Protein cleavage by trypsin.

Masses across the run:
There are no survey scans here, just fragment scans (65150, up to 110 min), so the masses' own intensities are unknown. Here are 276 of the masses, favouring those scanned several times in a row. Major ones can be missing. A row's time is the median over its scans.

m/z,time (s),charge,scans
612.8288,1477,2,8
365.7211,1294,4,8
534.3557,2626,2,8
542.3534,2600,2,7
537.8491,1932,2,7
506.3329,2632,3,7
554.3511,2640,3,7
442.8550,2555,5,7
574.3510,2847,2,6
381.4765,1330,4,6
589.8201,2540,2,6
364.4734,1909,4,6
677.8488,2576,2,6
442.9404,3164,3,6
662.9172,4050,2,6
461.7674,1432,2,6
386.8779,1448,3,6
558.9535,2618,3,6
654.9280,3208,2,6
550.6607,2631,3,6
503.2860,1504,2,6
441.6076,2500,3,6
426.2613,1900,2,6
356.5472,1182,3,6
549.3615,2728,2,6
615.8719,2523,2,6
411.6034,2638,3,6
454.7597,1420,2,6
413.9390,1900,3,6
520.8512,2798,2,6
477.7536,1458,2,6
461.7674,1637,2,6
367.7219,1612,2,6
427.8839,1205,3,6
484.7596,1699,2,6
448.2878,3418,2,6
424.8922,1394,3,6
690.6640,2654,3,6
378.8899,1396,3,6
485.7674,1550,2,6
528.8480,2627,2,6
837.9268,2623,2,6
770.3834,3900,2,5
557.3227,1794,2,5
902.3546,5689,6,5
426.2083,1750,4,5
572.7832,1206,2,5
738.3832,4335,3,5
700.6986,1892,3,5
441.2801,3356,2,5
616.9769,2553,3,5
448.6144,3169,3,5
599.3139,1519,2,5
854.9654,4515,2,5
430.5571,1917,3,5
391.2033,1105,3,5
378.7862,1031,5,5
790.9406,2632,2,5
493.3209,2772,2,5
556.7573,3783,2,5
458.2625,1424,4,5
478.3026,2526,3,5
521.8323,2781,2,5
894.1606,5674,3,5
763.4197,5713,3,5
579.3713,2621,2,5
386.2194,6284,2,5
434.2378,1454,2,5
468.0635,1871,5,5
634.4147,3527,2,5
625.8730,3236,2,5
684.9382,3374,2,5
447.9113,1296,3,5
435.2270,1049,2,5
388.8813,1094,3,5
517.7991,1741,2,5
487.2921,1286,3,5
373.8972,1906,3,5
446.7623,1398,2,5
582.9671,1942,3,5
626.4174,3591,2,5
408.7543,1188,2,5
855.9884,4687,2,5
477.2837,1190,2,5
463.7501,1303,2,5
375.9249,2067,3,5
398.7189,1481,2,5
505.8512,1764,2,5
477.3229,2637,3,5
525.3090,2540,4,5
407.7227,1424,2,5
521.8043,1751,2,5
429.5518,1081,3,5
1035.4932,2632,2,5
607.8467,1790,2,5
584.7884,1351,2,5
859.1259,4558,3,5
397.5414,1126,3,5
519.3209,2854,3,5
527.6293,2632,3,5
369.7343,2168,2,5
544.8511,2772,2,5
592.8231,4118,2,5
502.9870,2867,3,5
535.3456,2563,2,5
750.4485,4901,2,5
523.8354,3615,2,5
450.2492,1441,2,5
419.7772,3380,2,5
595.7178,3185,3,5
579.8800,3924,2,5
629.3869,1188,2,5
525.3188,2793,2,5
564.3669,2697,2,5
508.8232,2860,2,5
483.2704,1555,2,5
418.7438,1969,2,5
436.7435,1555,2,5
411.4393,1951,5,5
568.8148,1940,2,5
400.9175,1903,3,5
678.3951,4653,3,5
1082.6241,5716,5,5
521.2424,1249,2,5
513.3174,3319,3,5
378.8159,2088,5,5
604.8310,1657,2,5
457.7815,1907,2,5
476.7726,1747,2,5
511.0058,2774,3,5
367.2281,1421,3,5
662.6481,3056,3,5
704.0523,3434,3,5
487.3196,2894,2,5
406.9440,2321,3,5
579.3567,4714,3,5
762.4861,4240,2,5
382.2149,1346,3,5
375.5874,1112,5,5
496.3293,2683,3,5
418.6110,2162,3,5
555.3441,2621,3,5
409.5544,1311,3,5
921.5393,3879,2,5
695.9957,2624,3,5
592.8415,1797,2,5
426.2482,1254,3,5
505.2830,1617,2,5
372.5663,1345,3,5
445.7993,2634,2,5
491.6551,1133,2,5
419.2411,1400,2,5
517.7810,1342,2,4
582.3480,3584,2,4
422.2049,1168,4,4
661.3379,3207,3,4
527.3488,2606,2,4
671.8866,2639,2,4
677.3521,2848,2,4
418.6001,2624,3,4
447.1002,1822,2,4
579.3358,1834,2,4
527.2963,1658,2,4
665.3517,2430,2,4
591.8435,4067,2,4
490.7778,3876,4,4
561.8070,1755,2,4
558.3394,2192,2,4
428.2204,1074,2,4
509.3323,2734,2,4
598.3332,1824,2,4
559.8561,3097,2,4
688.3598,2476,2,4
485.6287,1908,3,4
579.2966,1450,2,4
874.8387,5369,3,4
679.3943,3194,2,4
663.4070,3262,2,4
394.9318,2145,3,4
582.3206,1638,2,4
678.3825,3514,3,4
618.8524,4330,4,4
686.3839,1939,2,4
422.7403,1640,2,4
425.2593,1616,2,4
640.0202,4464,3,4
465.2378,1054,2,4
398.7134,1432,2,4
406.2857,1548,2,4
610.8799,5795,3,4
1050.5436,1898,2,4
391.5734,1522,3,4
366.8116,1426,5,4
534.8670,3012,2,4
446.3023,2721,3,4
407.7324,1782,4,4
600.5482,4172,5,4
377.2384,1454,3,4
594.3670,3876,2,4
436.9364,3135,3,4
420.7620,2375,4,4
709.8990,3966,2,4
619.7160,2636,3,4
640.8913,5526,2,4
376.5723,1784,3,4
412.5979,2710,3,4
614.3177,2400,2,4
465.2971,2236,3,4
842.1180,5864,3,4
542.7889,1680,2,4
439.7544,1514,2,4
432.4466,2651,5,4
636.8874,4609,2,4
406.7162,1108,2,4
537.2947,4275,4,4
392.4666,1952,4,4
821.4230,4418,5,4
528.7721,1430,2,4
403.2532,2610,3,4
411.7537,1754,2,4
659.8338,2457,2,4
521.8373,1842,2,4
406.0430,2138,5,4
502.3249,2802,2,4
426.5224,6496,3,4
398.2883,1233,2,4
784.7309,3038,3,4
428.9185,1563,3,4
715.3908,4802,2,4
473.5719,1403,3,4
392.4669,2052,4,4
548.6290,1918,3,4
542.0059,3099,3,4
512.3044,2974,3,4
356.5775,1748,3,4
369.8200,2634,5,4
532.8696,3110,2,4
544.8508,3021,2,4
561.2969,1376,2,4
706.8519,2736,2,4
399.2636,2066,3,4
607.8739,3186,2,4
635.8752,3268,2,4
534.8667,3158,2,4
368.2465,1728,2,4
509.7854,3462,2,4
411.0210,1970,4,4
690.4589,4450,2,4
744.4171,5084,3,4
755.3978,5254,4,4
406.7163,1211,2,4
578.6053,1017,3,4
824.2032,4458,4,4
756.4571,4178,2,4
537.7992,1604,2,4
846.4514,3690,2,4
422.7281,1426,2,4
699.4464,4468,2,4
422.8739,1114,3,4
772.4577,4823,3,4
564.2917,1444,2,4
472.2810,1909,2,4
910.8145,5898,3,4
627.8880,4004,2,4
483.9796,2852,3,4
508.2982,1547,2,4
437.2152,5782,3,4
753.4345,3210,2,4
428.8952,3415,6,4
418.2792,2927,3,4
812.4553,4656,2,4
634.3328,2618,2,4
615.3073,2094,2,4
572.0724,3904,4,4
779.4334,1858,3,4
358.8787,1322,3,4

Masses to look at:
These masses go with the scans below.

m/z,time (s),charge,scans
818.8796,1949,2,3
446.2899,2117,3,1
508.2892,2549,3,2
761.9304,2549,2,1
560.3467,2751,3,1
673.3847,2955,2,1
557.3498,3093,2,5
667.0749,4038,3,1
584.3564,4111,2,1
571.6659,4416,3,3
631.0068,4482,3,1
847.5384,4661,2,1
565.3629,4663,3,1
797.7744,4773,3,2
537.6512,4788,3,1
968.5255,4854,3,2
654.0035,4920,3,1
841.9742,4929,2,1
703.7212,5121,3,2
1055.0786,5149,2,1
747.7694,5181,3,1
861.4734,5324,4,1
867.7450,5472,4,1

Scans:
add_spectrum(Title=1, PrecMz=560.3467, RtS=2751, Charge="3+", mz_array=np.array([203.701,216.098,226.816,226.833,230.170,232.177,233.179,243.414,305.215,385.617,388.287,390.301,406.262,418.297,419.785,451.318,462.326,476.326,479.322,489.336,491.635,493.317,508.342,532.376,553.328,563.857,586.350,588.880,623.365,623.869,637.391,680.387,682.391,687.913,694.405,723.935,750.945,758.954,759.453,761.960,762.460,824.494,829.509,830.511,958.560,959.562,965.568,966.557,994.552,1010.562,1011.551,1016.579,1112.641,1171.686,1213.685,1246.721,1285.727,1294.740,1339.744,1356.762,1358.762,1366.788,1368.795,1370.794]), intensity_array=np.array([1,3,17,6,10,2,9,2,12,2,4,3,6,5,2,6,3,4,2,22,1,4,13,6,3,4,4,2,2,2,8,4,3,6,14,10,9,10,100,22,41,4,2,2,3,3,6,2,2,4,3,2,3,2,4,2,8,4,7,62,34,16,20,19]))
Best hit: [+304.2071]-TFK[+304.2071]GEGK[+304.2071]
Probability correct: 90%
Marked peaks:
| m/z | ion |
|---|---|
| 451.318 | y1 |
| 508.342 | y2 |
| 637.391 | y3 |
| 694.405 | y4 |
| 563.857 | y5^2 |
| 406.262 | b1 |
| 553.328 | b2 |
| 493.317 | b3^2 |
| 1171.686 | b5 |
| 586.350 | b5^2 |
| 305.215 | intact tag |

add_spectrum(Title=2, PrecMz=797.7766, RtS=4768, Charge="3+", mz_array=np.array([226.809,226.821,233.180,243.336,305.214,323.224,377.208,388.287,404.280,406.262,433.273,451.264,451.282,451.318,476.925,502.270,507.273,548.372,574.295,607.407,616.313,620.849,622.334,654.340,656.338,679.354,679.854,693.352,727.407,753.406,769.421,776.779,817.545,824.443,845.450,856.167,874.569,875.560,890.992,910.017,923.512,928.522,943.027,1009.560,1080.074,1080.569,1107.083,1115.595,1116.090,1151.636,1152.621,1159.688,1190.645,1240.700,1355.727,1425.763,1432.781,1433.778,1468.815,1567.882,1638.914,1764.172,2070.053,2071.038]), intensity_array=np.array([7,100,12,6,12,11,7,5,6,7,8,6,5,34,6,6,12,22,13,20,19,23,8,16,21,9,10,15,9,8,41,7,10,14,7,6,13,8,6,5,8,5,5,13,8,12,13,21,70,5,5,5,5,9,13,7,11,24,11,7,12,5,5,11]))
Best hit: [+304.2071]-SDFVAVIDFSK[+304.2071]PSSQR
Probability correct: 99%
Marked peaks:
| m/z | ion |
|---|---|
| 574.295 | y5 |
| 1240.700 | y8 |
| 620.849 | y8^2 |
| 1355.727 | y9 |
| 1468.815 | y10 |
| 1567.882 | y11 |
| 1638.914 | y12 |
| 943.027 | y14^2 |
| 507.273 | b2 |
| 654.340 | b3 |
| 753.406 | b4 |
| 824.443 | b5 |
| 923.512 | b6 |
| 1151.636 | b8 |
| 305.214 | intact tag |

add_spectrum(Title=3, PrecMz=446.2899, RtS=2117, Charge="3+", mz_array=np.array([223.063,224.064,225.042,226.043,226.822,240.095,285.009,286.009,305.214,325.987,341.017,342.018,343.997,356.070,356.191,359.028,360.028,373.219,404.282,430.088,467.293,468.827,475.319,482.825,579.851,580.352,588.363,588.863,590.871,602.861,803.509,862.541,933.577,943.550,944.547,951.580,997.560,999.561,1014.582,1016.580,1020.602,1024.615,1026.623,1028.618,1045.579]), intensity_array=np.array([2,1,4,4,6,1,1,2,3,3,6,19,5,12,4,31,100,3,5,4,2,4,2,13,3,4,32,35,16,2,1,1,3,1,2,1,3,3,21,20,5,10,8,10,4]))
Best hit: [+304.2071]-VAGK[+304.2071]PTR
Probability correct: 85%
Marked peaks:
| m/z | ion |
|---|---|
| 373.219 | y3 |
| 862.541 | y5 |
| 933.577 | y6 |
| 467.293 | y6^2 |
| 404.282 | b1 |
| 475.319 | b2 |
| 482.825 | b4^2 |
| 356.191 | y3-17 |
| 305.214 | intact tag |

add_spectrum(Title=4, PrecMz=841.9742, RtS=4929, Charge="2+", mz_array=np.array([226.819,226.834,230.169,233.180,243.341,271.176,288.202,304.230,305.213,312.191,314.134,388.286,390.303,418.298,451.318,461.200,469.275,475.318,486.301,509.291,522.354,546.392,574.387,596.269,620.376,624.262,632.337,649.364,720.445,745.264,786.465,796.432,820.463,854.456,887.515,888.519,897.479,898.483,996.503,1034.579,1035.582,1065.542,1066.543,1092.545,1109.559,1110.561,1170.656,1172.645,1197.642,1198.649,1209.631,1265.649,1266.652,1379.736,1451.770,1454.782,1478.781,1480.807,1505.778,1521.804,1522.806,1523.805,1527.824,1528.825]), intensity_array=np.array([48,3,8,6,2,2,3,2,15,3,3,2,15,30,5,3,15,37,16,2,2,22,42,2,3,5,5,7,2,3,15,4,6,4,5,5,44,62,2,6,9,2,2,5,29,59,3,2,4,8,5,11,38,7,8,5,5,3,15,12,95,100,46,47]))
Best hit: [+304.2071]-LGVPDTFYPTLR
Probability correct: 99%
Marked peaks:
| m/z | ion |
|---|---|
| 288.202 | y2 |
| 486.301 | y4 |
| 649.364 | y5 |
| 796.432 | y6 |
| 897.479 | y7 |
| 1109.559 | y9 |
| 1265.649 | y11 |
| 418.298 | b1 |
| 475.318 | b2 |
| 574.387 | b3 |
| 786.465 | b5 |
| 887.515 | b6 |
| 1034.579 | b7 |
| 1197.642 | b8 |
| 271.176 | y2-17 |
| 469.275 | y4-17 |
| 632.337 | y5-17 |
| 390.303 | a1 |
| 546.392 | a3 |
| 312.191 | PTL internal |
| 314.134 | PDT internal |
| 461.200 | PDTF internal |
| 624.262 | PDTFY internal |
| 305.213 | intact tag |
| 888.519 | b6 M+1 |

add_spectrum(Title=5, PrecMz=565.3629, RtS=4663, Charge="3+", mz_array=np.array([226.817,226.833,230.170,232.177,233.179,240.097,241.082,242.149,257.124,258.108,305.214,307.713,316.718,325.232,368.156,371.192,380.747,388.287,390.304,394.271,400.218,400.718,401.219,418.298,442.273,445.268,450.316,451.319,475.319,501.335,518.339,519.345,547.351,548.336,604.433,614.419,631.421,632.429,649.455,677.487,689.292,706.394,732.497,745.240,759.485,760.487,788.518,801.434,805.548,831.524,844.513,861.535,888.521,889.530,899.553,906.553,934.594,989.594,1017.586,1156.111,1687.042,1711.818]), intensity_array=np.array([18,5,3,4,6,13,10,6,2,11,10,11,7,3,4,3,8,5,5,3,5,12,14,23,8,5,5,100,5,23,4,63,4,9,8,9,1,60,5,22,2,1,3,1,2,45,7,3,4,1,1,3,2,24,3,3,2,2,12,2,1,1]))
Best hit: [+304.2071]-LTLQEQLLK[+304.2071]
Probability correct: 99%
Marked peaks:
| m/z | ion |
|---|---|
| 451.319 | y1 |
| 677.487 | y3 |
| 805.548 | y4 |
| 934.594 | y5 |
| 418.298 | b1 |
| 519.345 | b2 |
| 632.429 | b3 |
| 760.487 | b4 |
| 889.530 | b5 |
| 1017.586 | b6 |
| 788.518 | y4-17 |
| 501.335 | b2-18 |
| 614.419 | b3-18 |
| 390.304 | a1 |
| 604.433 | a3 |
| 732.497 | a4 |
| 861.535 | a5 |
| 989.594 | a6 |
| 240.097 | QE-18 internal |
| 242.149 | LQ internal |
| 258.108 | QE internal |
| 371.192 | LQE internal |
| 305.214 | intact tag |

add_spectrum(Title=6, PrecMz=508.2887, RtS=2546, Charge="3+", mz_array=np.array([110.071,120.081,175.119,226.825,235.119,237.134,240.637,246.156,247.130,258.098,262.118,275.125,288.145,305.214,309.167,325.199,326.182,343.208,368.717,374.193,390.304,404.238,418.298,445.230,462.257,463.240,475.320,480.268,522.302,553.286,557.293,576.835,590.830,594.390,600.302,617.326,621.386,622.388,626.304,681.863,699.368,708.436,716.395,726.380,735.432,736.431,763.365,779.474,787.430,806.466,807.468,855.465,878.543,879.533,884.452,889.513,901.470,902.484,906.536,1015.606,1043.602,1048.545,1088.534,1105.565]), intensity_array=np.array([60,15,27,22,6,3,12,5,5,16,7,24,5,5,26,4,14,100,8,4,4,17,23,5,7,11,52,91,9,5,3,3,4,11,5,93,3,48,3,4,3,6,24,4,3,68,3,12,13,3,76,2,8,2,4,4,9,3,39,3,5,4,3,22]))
Best hit: [+304.2071]-LGFNAVHHPAR
Probability correct: 99%
Marked peaks:
| m/z | ion |
|---|---|
| 175.119 | y1 |
| 246.156 | y2 |
| 343.208 | y3 |
| 480.268 | y4 |
| 240.637 | y4^2 |
| 617.326 | y5 |
| 309.167 | y5^2 |
| 716.395 | y6 |
| 787.430 | y7 |
| 901.470 | y8 |
| 1048.545 | y9 |
| 1105.565 | y10 |
| 553.286 | y10^2 |
| 418.298 | b1 |
| 475.320 | b2 |
| 622.388 | b3 |
| 736.431 | b4 |
| 807.468 | b5 |
| 906.536 | b6 |
| 1043.602 | b7 |
| 522.302 | b7^2 |
| 590.830 | b8^2 |
| 325.199 | y3-18 |
| 326.182 | y3-17 |
| 462.257 | y4-18 |
| 463.240 | y4-17 |
| 600.302 | y5-17 |
| 699.368 | y6-17 |
| 884.452 | y8-17 |
| 1088.534 | y10-17 |
| 889.513 | b6-17 |
| 390.304 | a1 |
| 594.390 | a3 |
| 708.436 | a4 |
| 779.474 | a5 |
| 878.543 | a6 |
| 1015.606 | a7 |
| 235.119 | HP internal |
| 237.134 | VH internal |
| 247.130 | HH-28 internal |
| 262.118 | FN internal |
| 275.125 | HH internal |
| 374.193 | VHH internal |
| 445.230 | AVHH internal |
| 110.071 | H immonium |
| 120.081 | F immonium |
| 305.214 | intact tag |

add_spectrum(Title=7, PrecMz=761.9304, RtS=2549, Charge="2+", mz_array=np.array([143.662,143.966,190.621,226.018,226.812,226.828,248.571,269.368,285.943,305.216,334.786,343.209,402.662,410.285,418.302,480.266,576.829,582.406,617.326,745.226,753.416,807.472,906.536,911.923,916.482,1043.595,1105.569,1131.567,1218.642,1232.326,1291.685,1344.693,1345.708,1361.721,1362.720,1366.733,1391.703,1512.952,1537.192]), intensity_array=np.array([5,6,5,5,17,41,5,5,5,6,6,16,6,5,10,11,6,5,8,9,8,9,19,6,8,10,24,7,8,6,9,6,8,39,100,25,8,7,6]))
The same neutral mass as scan 6, at another charge and at about the same time. Recurring here: scan 6's b1, b5, b6, b7, y3, y4, y5 and y10.
Best hit: [+304.2071]-LGFNAVHHPAR
Probability correct: 99%
Marked peaks:
| m/z | ion |
|---|---|
| 343.209 | y3 |
| 480.266 | y4 |
| 617.326 | y5 |
| 1105.569 | y10 |
| 418.302 | b1 |
| 807.472 | b5 |
| 906.536 | b6 |
| 1043.595 | b7 |
| 753.416 | p-17^2 |
| 305.216 | intact tag |

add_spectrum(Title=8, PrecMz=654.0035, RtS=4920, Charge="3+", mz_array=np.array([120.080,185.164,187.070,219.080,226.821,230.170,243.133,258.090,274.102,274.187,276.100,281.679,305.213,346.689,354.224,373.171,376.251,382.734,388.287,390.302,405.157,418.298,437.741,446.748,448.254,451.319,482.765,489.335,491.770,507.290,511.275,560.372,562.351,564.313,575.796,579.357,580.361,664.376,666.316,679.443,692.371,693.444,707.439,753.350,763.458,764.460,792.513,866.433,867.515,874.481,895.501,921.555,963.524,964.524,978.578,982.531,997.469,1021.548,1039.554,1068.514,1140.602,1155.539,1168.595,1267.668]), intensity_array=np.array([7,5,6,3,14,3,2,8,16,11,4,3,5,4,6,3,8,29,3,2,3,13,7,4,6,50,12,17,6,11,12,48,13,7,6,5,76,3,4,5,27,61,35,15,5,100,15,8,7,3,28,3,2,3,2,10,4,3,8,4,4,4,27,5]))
Best hit: [+304.2071]-AMGQISAMLSYNDVR
Probability correct: 90%
Marked peaks:
| m/z | ion |
|---|---|
| 274.187 | y2 |
| 666.316 | y5 |
| 753.350 | y6 |
| 866.433 | y7 |
| 997.469 | y8 |
| 1068.514 | y9 |
| 1155.539 | y10 |
| 376.251 | b1 |
| 507.290 | b2 |
| 564.313 | b3 |
| 692.371 | b4 |
| 963.524 | b7 |
| 874.481 | b6-18 |
| 664.376 | a4 |
| 305.213 | intact tag |
| 964.524 | b7 M+1 |
Further peaks fit a co-eluting peptide: [+304.2071]-LAAFGMSGEVIEK[+304.2071], charge 3, m/z 654.04; its peaks: y1 451.319, b2 489.335, b3 560.372, y2 580.361, y3 693.444, b4 707.439, b5 764.460, y4 792.513, b6 895.501, y5 921.555, y6 978.578, b7 982.531, b8 1039.554, b9 1168.595, b10 1267.668

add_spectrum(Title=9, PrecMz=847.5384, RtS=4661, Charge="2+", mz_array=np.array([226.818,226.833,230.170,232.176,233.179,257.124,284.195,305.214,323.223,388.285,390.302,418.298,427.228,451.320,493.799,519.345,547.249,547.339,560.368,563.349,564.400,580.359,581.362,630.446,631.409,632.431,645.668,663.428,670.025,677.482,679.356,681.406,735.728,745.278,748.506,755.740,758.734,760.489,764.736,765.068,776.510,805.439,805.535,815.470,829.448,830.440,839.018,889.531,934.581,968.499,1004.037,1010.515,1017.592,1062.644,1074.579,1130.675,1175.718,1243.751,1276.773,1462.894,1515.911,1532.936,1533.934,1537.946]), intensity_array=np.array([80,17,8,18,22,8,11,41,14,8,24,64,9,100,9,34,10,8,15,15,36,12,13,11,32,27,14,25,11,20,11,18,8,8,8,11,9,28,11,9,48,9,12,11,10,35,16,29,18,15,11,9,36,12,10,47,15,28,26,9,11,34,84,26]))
The same neutral mass as scan 5, at another charge and at about the same time. The peaks in common include that scan's b3, b4, b5, b6, y1, y3, y4 and y5.
Best hit: [+304.2071]-LTLQEQLLK[+304.2071]
Probability correct: 99%
Marked peaks:
| m/z | ion |
|---|---|
| 451.320 | y1 |
| 564.400 | y2 |
| 677.482 | y3 |
| 805.535 | y4 |
| 934.581 | y5 |
| 1062.644 | y6 |
| 1175.718 | y7 |
| 1276.773 | y8 |
| 418.298 | b1 |
| 519.345 | b2 |
| 632.431 | b3 |
| 760.489 | b4 |
| 889.531 | b5 |
| 1017.592 | b6 |
| 1130.675 | b7 |
| 1243.751 | b8 |
| 390.302 | a1 |
| 839.018 | p-17^2 |
| 305.214 | intact tag |

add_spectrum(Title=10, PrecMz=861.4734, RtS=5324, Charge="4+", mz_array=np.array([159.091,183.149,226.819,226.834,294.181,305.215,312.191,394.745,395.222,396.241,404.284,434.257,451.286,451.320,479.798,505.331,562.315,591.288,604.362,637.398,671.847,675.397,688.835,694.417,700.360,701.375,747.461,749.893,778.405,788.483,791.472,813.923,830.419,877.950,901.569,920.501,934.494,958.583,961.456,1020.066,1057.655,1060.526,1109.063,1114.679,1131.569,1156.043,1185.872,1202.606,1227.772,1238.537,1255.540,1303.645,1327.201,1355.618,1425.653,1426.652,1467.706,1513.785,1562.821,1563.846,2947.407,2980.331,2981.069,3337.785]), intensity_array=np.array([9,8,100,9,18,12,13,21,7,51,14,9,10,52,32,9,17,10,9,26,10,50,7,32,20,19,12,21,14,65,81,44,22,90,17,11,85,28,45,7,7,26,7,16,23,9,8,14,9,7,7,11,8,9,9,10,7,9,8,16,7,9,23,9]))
Best hit: [+304.2071]-AGELLLGVGIPVEQHYGPMSEVAPGWK[+304.2071]
Probability correct: 90%
Marked peaks:
| m/z | ion |
|---|---|
| 451.320 | y1 |
| 637.398 | y2 |
| 694.417 | y3 |
| 791.472 | y4 |
| 396.241 | y4^2 |
| 562.315 | b3 |
| 675.397 | b4 |
| 788.483 | b5 |
| 901.569 | b6 |
| 958.583 | b7 |
| 1057.655 | b8 |
| 1114.679 | b9 |
| 1227.772 | b10 |
| 591.288 | PVEQH internal |
| 159.091 | W immonium |
| 305.215 | intact tag |

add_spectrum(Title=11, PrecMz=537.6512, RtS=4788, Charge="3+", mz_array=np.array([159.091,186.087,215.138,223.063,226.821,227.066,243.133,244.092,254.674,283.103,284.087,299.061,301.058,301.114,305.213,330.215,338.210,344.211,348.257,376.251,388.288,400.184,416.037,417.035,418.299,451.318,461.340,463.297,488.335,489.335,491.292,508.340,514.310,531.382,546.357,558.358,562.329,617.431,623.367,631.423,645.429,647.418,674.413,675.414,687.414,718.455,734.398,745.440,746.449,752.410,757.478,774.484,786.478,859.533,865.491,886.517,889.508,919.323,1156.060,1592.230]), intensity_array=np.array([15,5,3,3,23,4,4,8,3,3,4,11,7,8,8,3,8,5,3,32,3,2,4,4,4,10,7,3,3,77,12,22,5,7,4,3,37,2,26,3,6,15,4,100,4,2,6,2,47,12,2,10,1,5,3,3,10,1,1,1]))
Best hit: [+304.2071]-WALALEDGK[+304.2071]
Probability correct: 99%
Marked peaks:
| m/z | ion |
|---|---|
| 451.318 | y1 |
| 508.340 | y2 |
| 254.674 | y2^2 |
| 623.367 | y3 |
| 752.410 | y4 |
| 865.491 | y5 |
| 491.292 | b1 |
| 562.329 | b2 |
| 675.414 | b3 |
| 746.449 | b4 |
| 859.533 | b5 |
| 734.398 | y4-18 |
| 463.297 | a1 |
| 647.418 | a3 |
| 718.455 | a4 |
| 215.138 | LE-28 internal |
| 243.133 | LE internal |
| 159.091 | W immonium |
| 305.213 | intact tag |

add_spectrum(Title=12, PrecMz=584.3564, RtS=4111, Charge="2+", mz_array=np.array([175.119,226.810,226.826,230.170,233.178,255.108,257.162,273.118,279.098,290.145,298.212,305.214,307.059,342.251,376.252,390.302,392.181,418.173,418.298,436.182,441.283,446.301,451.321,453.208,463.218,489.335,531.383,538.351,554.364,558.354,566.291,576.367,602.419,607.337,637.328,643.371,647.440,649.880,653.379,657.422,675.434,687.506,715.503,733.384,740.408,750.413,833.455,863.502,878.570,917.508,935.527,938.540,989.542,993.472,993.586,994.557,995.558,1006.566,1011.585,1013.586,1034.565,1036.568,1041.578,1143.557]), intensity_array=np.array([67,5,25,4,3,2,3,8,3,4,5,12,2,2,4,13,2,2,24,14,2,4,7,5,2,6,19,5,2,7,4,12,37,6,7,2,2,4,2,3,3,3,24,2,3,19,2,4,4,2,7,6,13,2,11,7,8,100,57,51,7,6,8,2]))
Best hit: [+304.2071]-IIAIYDR
Probability correct: 99%
Marked peaks:
| m/z | ion |
|---|---|
| 175.119 | y1 |
| 290.145 | y2 |
| 453.208 | y3 |
| 566.291 | y4 |
| 637.328 | y5 |
| 750.413 | y6 |
| 418.298 | b1 |
| 531.383 | b2 |
| 602.419 | b3 |
| 715.503 | b4 |
| 878.570 | b5 |
| 993.586 | b6 |
| 273.118 | y2-17 |
| 436.182 | y3-17 |
| 733.384 | y6-17 |
| 390.302 | a1 |
| 687.506 | a4 |
| 298.212 | IAI internal |
| 392.181 | IYD internal |
| 463.218 | AIYD internal |
| 305.214 | intact tag |

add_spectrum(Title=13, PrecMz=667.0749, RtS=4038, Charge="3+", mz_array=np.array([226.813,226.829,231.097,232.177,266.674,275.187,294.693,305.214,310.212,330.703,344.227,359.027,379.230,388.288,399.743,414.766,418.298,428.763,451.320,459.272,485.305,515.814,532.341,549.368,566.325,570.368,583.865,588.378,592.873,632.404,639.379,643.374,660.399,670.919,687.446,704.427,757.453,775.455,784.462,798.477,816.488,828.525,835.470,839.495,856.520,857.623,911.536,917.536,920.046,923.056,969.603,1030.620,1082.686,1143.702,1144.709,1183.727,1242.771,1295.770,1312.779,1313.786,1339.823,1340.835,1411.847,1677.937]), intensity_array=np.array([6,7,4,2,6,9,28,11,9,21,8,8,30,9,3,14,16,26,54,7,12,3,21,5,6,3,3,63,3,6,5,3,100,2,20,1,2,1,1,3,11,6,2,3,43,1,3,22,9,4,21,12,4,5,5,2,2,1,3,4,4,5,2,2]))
Best hit: [+304.2071]-LNQPVIITEVHK[+304.2071]
Probability correct: 99%
Marked peaks:
| m/z | ion |
|---|---|
| 451.320 | y1 |
| 588.378 | y2 |
| 294.693 | y2^2 |
| 687.446 | y3 |
| 344.227 | y3^2 |
| 816.488 | y4 |
| 917.536 | y5 |
| 459.272 | y5^2 |
| 1030.620 | y6 |
| 515.814 | y6^2 |
| 1143.702 | y7 |
| 1242.771 | y8 |
| 1339.823 | y9 |
| 418.298 | b1 |
| 532.341 | b2 |
| 660.399 | b3 |
| 757.453 | b4 |
| 856.520 | b5 |
| 969.603 | b6 |
| 1082.686 | b7 |
| 1183.727 | b8 |
| 1312.779 | b9 |
| 1411.847 | b10 |
| 570.368 | y2-18 |
| 798.477 | y4-18 |
| 399.743 | y4-18^2 |
| 643.374 | b3-17 |
| 839.495 | b5-17 |
| 632.404 | a3 |
| 828.525 | a5 |
| 231.097 | TE internal |
| 310.212 | PVI internal |
| 305.214 | intact tag |
| 1144.709 | y7 M+1 |
| 1313.786 | b9 M+1 |
| 1340.835 | y9 M+1 |

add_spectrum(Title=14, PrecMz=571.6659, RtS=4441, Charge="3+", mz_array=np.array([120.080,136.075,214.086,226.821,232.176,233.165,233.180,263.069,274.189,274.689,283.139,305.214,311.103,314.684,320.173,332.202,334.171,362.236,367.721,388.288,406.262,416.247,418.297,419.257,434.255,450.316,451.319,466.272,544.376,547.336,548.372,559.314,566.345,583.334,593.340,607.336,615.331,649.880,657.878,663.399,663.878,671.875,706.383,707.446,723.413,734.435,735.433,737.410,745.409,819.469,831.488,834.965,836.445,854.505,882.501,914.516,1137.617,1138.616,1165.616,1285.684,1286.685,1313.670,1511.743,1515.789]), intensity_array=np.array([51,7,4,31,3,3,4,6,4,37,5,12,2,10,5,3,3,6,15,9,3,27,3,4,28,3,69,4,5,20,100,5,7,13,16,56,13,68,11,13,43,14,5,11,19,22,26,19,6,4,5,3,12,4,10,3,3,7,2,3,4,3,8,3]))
Best hit: [+304.2071]-GPLYFPPADK[+304.2071]
Probability correct: 95%
Marked peaks:
| m/z | ion |
|---|---|
| 451.319 | y1 |
| 566.345 | y2 |
| 734.435 | y4 |
| 367.721 | y4^2 |
| 831.488 | y5 |
| 416.247 | y5^2 |
| 362.236 | b1 |
| 735.433 | b4 |
| 882.501 | b5 |
| 544.376 | a3 |
| 854.505 | a5 |
| 120.080 | F immonium |
| 136.075 | Y immonium |
| 305.214 | intact tag |

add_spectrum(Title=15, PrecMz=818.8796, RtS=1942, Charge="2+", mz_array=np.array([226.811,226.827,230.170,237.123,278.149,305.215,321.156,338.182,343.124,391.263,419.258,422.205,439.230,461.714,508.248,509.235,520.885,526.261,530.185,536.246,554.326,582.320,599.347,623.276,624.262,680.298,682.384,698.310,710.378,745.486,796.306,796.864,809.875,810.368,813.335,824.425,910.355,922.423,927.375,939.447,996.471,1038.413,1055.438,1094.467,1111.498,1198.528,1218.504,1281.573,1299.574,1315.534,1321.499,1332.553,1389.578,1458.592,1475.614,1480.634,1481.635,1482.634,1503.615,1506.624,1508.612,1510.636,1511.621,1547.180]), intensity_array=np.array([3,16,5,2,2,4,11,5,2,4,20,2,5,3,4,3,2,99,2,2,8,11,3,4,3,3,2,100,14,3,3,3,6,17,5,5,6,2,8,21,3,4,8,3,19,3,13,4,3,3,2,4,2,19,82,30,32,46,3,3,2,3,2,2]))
Best hit: [+304.2071]-NYQNDGDSTYR
Probability correct: 99%
Marked peaks:
| m/z | ion |
|---|---|
| 338.182 | y2 |
| 439.230 | y3 |
| 526.261 | y4 |
| 698.310 | y6 |
| 813.335 | y7 |
| 927.375 | y8 |
| 1055.438 | y9 |
| 1218.504 | y10 |
| 419.258 | b1 |
| 582.320 | b2 |
| 710.378 | b3 |
| 824.425 | b4 |
| 939.447 | b5 |
| 996.471 | b6 |
| 1111.498 | b7 |
| 1198.528 | b8 |
| 1299.574 | b9 |
| 321.156 | y2-17 |
| 422.205 | y3-17 |
| 508.248 | y4-18 |
| 509.235 | y4-17 |
| 623.276 | y5-18 |
| 624.262 | y5-17 |
| 680.298 | y6-18 |
| 796.306 | y7-17 |
| 910.355 | y8-17 |
| 1038.413 | y9-17 |
| 922.423 | b5-17 |
| 1094.467 | b7-17 |
| 1281.573 | b9-18 |
| 391.263 | a1 |
| 554.326 | a2 |
| 682.384 | a3 |
| 809.875 | p-18^2 |
| 810.368 | p-17^2 |
| 305.215 | intact tag |

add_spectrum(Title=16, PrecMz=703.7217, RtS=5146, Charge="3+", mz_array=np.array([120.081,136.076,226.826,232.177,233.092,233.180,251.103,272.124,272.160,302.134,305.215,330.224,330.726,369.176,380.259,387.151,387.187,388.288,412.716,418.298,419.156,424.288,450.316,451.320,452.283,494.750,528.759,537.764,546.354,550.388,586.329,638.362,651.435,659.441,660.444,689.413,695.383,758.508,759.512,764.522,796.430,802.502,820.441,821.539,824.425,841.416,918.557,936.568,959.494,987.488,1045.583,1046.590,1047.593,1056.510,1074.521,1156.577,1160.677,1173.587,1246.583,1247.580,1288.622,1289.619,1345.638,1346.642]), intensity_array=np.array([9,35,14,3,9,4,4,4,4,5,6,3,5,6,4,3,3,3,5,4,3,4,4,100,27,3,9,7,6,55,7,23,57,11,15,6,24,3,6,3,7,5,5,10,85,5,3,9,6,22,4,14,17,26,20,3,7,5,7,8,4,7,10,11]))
Best hit: [+304.2071]-FWGEYSVDGLTVK[+304.2071]
Probability correct: 99%
Marked peaks:
| m/z | ion |
|---|---|
| 451.320 | y1 |
| 550.388 | y2 |
| 651.435 | y3 |
| 764.522 | y4 |
| 821.539 | y5 |
| 936.568 | y6 |
| 452.283 | b1 |
| 638.362 | b2 |
| 695.383 | b3 |
| 824.425 | b4 |
| 987.488 | b5 |
| 1074.521 | b6 |
| 1173.587 | b7 |
| 1288.622 | b8 |
| 1345.638 | b9 |
| 918.557 | y6-18 |
| 820.441 | y12-18^2 |
| 1056.510 | b6-18 |
| 424.288 | a1 |
| 796.430 | a4 |
| 959.494 | a5 |
| 233.092 | YS-18 internal |
| 251.103 | YS internal |
| 272.124 | VDG internal |
| 272.160 | GLT internal |
| 302.134 | SVD internal |
| 387.187 | DGLT internal |
| 120.081 | F immonium |
| 136.076 | Y immonium |
| 305.215 | intact tag |
| 1346.642 | b9 M+1 |

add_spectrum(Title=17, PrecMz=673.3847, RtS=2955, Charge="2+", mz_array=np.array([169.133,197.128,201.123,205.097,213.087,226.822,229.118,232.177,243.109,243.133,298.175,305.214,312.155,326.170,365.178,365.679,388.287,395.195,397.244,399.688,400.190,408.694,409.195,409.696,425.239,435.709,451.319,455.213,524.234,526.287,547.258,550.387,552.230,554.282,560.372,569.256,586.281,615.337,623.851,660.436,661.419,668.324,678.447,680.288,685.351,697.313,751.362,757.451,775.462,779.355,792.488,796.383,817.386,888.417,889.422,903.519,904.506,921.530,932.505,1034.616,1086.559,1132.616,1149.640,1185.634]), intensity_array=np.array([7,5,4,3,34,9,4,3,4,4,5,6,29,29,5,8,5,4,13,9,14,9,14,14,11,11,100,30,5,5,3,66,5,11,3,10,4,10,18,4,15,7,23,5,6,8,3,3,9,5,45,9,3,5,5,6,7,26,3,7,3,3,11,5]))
Best hit: VPDLENQVK[+304.2071]
Probability correct: 99%
Marked peaks:
| m/z | ion |
|---|---|
| 451.319 | y1 |
| 550.387 | y2 |
| 678.447 | y3 |
| 792.488 | y4 |
| 921.530 | y5 |
| 1034.616 | y6 |
| 1149.640 | y7 |
| 623.851 | y8^2 |
| 197.128 | b2 |
| 312.155 | b3 |
| 425.239 | b4 |
| 554.282 | b5 |
| 668.324 | b6 |
| 796.383 | b7 |
| 660.436 | y3-18 |
| 661.419 | y3-17 |
| 775.462 | y4-17 |
| 903.519 | y5-18 |
| 904.506 | y5-17 |
| 1132.616 | y7-17 |
| 615.337 | y8-17^2 |
| 779.355 | b7-17 |
| 169.133 | a2 |
| 397.244 | a4 |
| 526.287 | a5 |
| 201.123 | DL-28 internal |
| 213.087 | PD internal |
| 229.118 | DL internal |
| 243.109 | NQ internal |
| 243.133 | LE internal |
| 326.170 | PDL internal |
| 455.213 | PDLE internal |
| 569.256 | PDLEN internal |
| 697.313 | PDLENQ internal |
| 305.214 | intact tag |

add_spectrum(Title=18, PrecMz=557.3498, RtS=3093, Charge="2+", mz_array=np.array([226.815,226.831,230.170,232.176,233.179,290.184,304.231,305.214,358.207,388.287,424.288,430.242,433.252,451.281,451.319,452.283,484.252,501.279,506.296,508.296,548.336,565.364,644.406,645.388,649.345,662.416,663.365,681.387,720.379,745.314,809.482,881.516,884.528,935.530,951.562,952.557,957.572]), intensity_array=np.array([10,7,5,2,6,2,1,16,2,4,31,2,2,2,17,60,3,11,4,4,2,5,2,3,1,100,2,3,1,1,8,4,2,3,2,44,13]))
Best hit: no peptide assigned

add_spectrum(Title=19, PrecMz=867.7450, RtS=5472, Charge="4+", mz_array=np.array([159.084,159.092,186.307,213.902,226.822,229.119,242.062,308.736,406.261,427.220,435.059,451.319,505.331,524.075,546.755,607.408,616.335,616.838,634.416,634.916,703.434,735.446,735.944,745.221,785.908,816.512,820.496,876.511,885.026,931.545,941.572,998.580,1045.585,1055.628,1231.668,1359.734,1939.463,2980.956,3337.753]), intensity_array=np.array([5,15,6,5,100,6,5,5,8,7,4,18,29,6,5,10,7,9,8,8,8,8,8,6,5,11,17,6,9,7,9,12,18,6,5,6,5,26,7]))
Best hit: [+304.2071]-TVPTLDNWQLDLQGISDK[+304.2071]LDGVK[+304.2071]
Probability correct: 99%
Marked peaks:
| m/z | ion |
|---|---|
| 451.319 | y1 |
| 607.408 | y3 |
| 634.416 | y6^2 |
| 735.446 | y8^2 |
| 820.496 | y10^2 |
| 998.580 | y13^2 |
| 406.261 | b1 |
| 505.331 | b2 |
| 703.434 | b4 |
| 816.512 | b5 |
| 931.545 | b6 |
| 1045.585 | b7 |
| 1231.668 | b8 |
| 1359.734 | b9 |
| 229.119 | LD internal |
| 427.220 | PTLD internal |
| 159.092 | W immonium |
| 634.916 | y6^2 M+1 |
| 735.944 | y8^2 M+1 |

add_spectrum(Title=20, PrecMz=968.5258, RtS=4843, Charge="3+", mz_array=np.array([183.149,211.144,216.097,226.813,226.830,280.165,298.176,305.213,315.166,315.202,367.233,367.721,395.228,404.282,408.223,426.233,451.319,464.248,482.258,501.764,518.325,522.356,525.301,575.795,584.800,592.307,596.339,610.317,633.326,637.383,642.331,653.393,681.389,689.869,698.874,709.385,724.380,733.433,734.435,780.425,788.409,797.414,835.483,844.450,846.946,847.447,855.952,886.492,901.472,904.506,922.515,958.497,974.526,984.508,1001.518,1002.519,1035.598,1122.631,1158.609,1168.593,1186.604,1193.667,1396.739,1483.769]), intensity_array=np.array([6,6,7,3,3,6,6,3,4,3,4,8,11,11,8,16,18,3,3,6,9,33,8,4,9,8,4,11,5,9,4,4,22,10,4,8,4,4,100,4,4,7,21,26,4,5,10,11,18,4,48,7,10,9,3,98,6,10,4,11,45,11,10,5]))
Best hit: [+304.2071]-VNYYGTPSPLSQVASISTPDAK[+304.2071]
Probability correct: 99%
Marked peaks:
| m/z | ion |
|---|---|
| 451.319 | y1 |
| 522.356 | y2 |
| 637.383 | y3 |
| 734.435 | y4 |
| 367.721 | y4^2 |
| 835.483 | y5 |
| 922.515 | y6 |
| 1035.598 | y7 |
| 1122.631 | y8 |
| 1193.667 | y9 |
| 404.282 | b1 |
| 518.325 | b2 |
| 681.389 | b3 |
| 844.450 | b4 |
| 901.472 | b5 |
| 1002.519 | b6 |
| 1186.604 | b8 |
| 1396.739 | b10 |
| 1483.769 | b11 |
| 904.506 | y6-18 |
| 984.508 | b6-18 |
| 1168.593 | b8-18 |
| 653.393 | a3 |
| 974.526 | a6 |
| 1158.609 | a8 |
| 183.149 | PL-28 internal |
| 211.144 | PL internal |
| 216.097 | SQ internal |
| 280.165 | SPL-18 internal |
| 298.176 | SPL internal |
| 315.166 | SQV internal |
| 395.228 | PSPL internal |
| 426.233 | PLSQ internal |
| 482.258 | PSPLS internal |
| 525.301 | PLSQV internal |
| 596.339 | PLSQVA internal |
| 610.317 | PSPLSQ internal |
| 305.213 | intact tag |

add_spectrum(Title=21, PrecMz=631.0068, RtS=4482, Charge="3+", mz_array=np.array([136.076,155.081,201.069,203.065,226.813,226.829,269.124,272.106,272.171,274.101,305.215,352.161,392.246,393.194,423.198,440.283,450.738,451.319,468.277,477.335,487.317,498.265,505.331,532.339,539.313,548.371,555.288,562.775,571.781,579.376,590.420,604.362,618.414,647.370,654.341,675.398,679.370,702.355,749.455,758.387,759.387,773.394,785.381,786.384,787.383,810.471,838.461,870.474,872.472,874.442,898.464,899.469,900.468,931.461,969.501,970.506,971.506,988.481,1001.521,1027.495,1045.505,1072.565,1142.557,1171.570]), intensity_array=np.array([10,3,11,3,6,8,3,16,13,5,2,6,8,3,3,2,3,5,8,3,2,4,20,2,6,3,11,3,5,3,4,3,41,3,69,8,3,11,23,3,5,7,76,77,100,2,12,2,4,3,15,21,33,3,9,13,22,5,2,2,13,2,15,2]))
Best hit: [+304.2071]-SILMPGGGTAFGPQ[+0.9840]PR
Probability correct: 98%
Marked peaks:
| m/z | ion |
|---|---|
| 272.171 | y2 |
| 498.265 | y4 |
| 555.288 | y5 |
| 702.355 | y6 |
| 773.394 | y7 |
| 874.442 | y8 |
| 931.461 | y9 |
| 988.481 | y10 |
| 1045.505 | y11 |
| 1142.557 | y12 |
| 571.781 | y12^2 |
| 392.246 | b1 |
| 505.331 | b2 |
| 618.414 | b3 |
| 749.455 | b4 |
| 1027.495 | y11-18 |
| 562.775 | y12-18^2 |
| 487.317 | b2-18 |
| 477.335 | a2 |
| 590.420 | a3 |
| 269.124 | PGGG internal |
| 305.215 | intact tag |

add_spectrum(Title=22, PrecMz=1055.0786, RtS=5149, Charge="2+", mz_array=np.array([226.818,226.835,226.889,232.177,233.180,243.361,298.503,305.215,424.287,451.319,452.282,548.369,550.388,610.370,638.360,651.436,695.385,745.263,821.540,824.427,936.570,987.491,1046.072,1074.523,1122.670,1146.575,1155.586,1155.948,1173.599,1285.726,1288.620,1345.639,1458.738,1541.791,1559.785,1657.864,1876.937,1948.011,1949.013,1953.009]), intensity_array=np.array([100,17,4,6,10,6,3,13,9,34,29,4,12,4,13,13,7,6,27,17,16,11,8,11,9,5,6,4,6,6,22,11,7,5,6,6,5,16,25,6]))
The same neutral mass as scan 16, in a different charge state and at about the same time. The peaks in common include scan 16's b7, b8, b9, y1, y2, y3, y5 and y6.
Best hit: [+304.2071]-FWGEYSVDGLTVK[+304.2071]
Probability correct: 99%
Marked peaks:
| m/z | ion |
|---|---|
| 451.319 | y1 |
| 550.388 | y2 |
| 651.436 | y3 |
| 821.540 | y5 |
| 936.570 | y6 |
| 1122.670 | y8 |
| 1285.726 | y9 |
| 1657.864 | y12 |
| 452.282 | b1 |
| 638.360 | b2 |
| 695.385 | b3 |
| 824.427 | b4 |
| 987.491 | b5 |
| 1074.523 | b6 |
| 1173.599 | b7 |
| 1288.620 | b8 |
| 1345.639 | b9 |
| 1458.738 | b10 |
| 1559.785 | b11 |
| 1155.586 | b7-18 |
| 424.287 | a1 |
| 610.370 | a2 |
| 1046.072 | p-18^2 |
| 305.215 | intact tag |

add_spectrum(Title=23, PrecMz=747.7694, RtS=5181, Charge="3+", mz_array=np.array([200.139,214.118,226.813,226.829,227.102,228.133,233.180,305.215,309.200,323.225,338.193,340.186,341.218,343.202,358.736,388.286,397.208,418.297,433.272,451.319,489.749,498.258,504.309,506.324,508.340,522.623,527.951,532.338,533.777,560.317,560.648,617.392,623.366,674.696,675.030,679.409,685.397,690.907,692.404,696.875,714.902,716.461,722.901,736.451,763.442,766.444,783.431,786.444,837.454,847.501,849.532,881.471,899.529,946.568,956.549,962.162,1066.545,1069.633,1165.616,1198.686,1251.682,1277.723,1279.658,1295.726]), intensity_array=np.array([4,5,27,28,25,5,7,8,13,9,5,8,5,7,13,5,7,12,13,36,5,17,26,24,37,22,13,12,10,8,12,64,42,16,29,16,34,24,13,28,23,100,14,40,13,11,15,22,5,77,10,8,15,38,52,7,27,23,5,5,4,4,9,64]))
Best hit: [+304.2071]-QALVMVPEIGLTPQTIAR
Probability correct: 99%
Marked peaks:
| m/z | ion |
|---|---|
| 685.397 | y6 |
| 343.202 | y6^2 |
| 786.444 | y7 |
| 899.529 | y8 |
| 956.549 | y9 |
| 1069.633 | y10 |
| 1198.686 | y11 |
| 1295.726 | y12 |
| 433.272 | b1 |
| 504.309 | b2 |
| 617.392 | b3 |
| 716.461 | b4 |
| 847.501 | b5 |
| 946.568 | b6 |
| 1277.723 | y12-18 |
| 227.102 | PE internal |
| 340.186 | PEI internal |
| 397.208 | PEIG internal |
| 305.215 | intact tag |

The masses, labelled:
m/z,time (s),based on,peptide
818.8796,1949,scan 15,[+304.2071]-NYQNDGDSTYR
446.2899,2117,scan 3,[+304.2071]-VAGK[+304.2071]PTR
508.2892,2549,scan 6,[+304.2071]-LGFNAVHHPAR
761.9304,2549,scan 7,[+304.2071]-LGFNAVHHPAR
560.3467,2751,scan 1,[+304.2071]-TFK[+304.2071]GEGK[+304.2071]
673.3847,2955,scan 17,VPDLENQVK[+304.2071]
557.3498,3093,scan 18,unknown
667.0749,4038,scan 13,[+304.2071]-LNQPVIITEVHK[+304.2071]
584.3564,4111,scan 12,[+304.2071]-IIAIYDR
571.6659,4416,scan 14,[+304.2071]-GPLYFPPADK[+304.2071]
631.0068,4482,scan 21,[+304.2071]-SILMPGGGTAFGPQ[+0.9840]PR
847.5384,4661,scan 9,[+304.2071]-LTLQEQLLK[+304.2071]
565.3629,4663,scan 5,[+304.2071]-LTLQEQLLK[+304.2071]
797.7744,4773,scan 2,[+304.2071]-SDFVAVIDFSK[+304.2071]PSSQR
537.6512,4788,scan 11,[+304.2071]-WALALEDGK[+304.2071]
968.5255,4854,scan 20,[+304.2071]-VNYYGTPSPLSQVASISTPDAK[+304.2071]
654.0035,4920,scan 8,[+304.2071]-AMGQISAMLSYNDVR
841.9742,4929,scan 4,[+304.2071]-LGVPDTFYPTLR
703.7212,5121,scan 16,[+304.2071]-FWGEYSVDGLTVK[+304.2071]
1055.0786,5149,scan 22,[+304.2071]-FWGEYSVDGLTVK[+304.2071]
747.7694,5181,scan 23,[+304.2071]-QALVMVPEIGLTPQTIAR
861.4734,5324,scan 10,[+304.2071]-AGELLLGVGIPVEQHYGPMSEVAPGWK[+304.2071]
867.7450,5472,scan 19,[+304.2071]-TVPTLDNWQLDLQGISDK[+304.2071]LDGVK[+304.2071]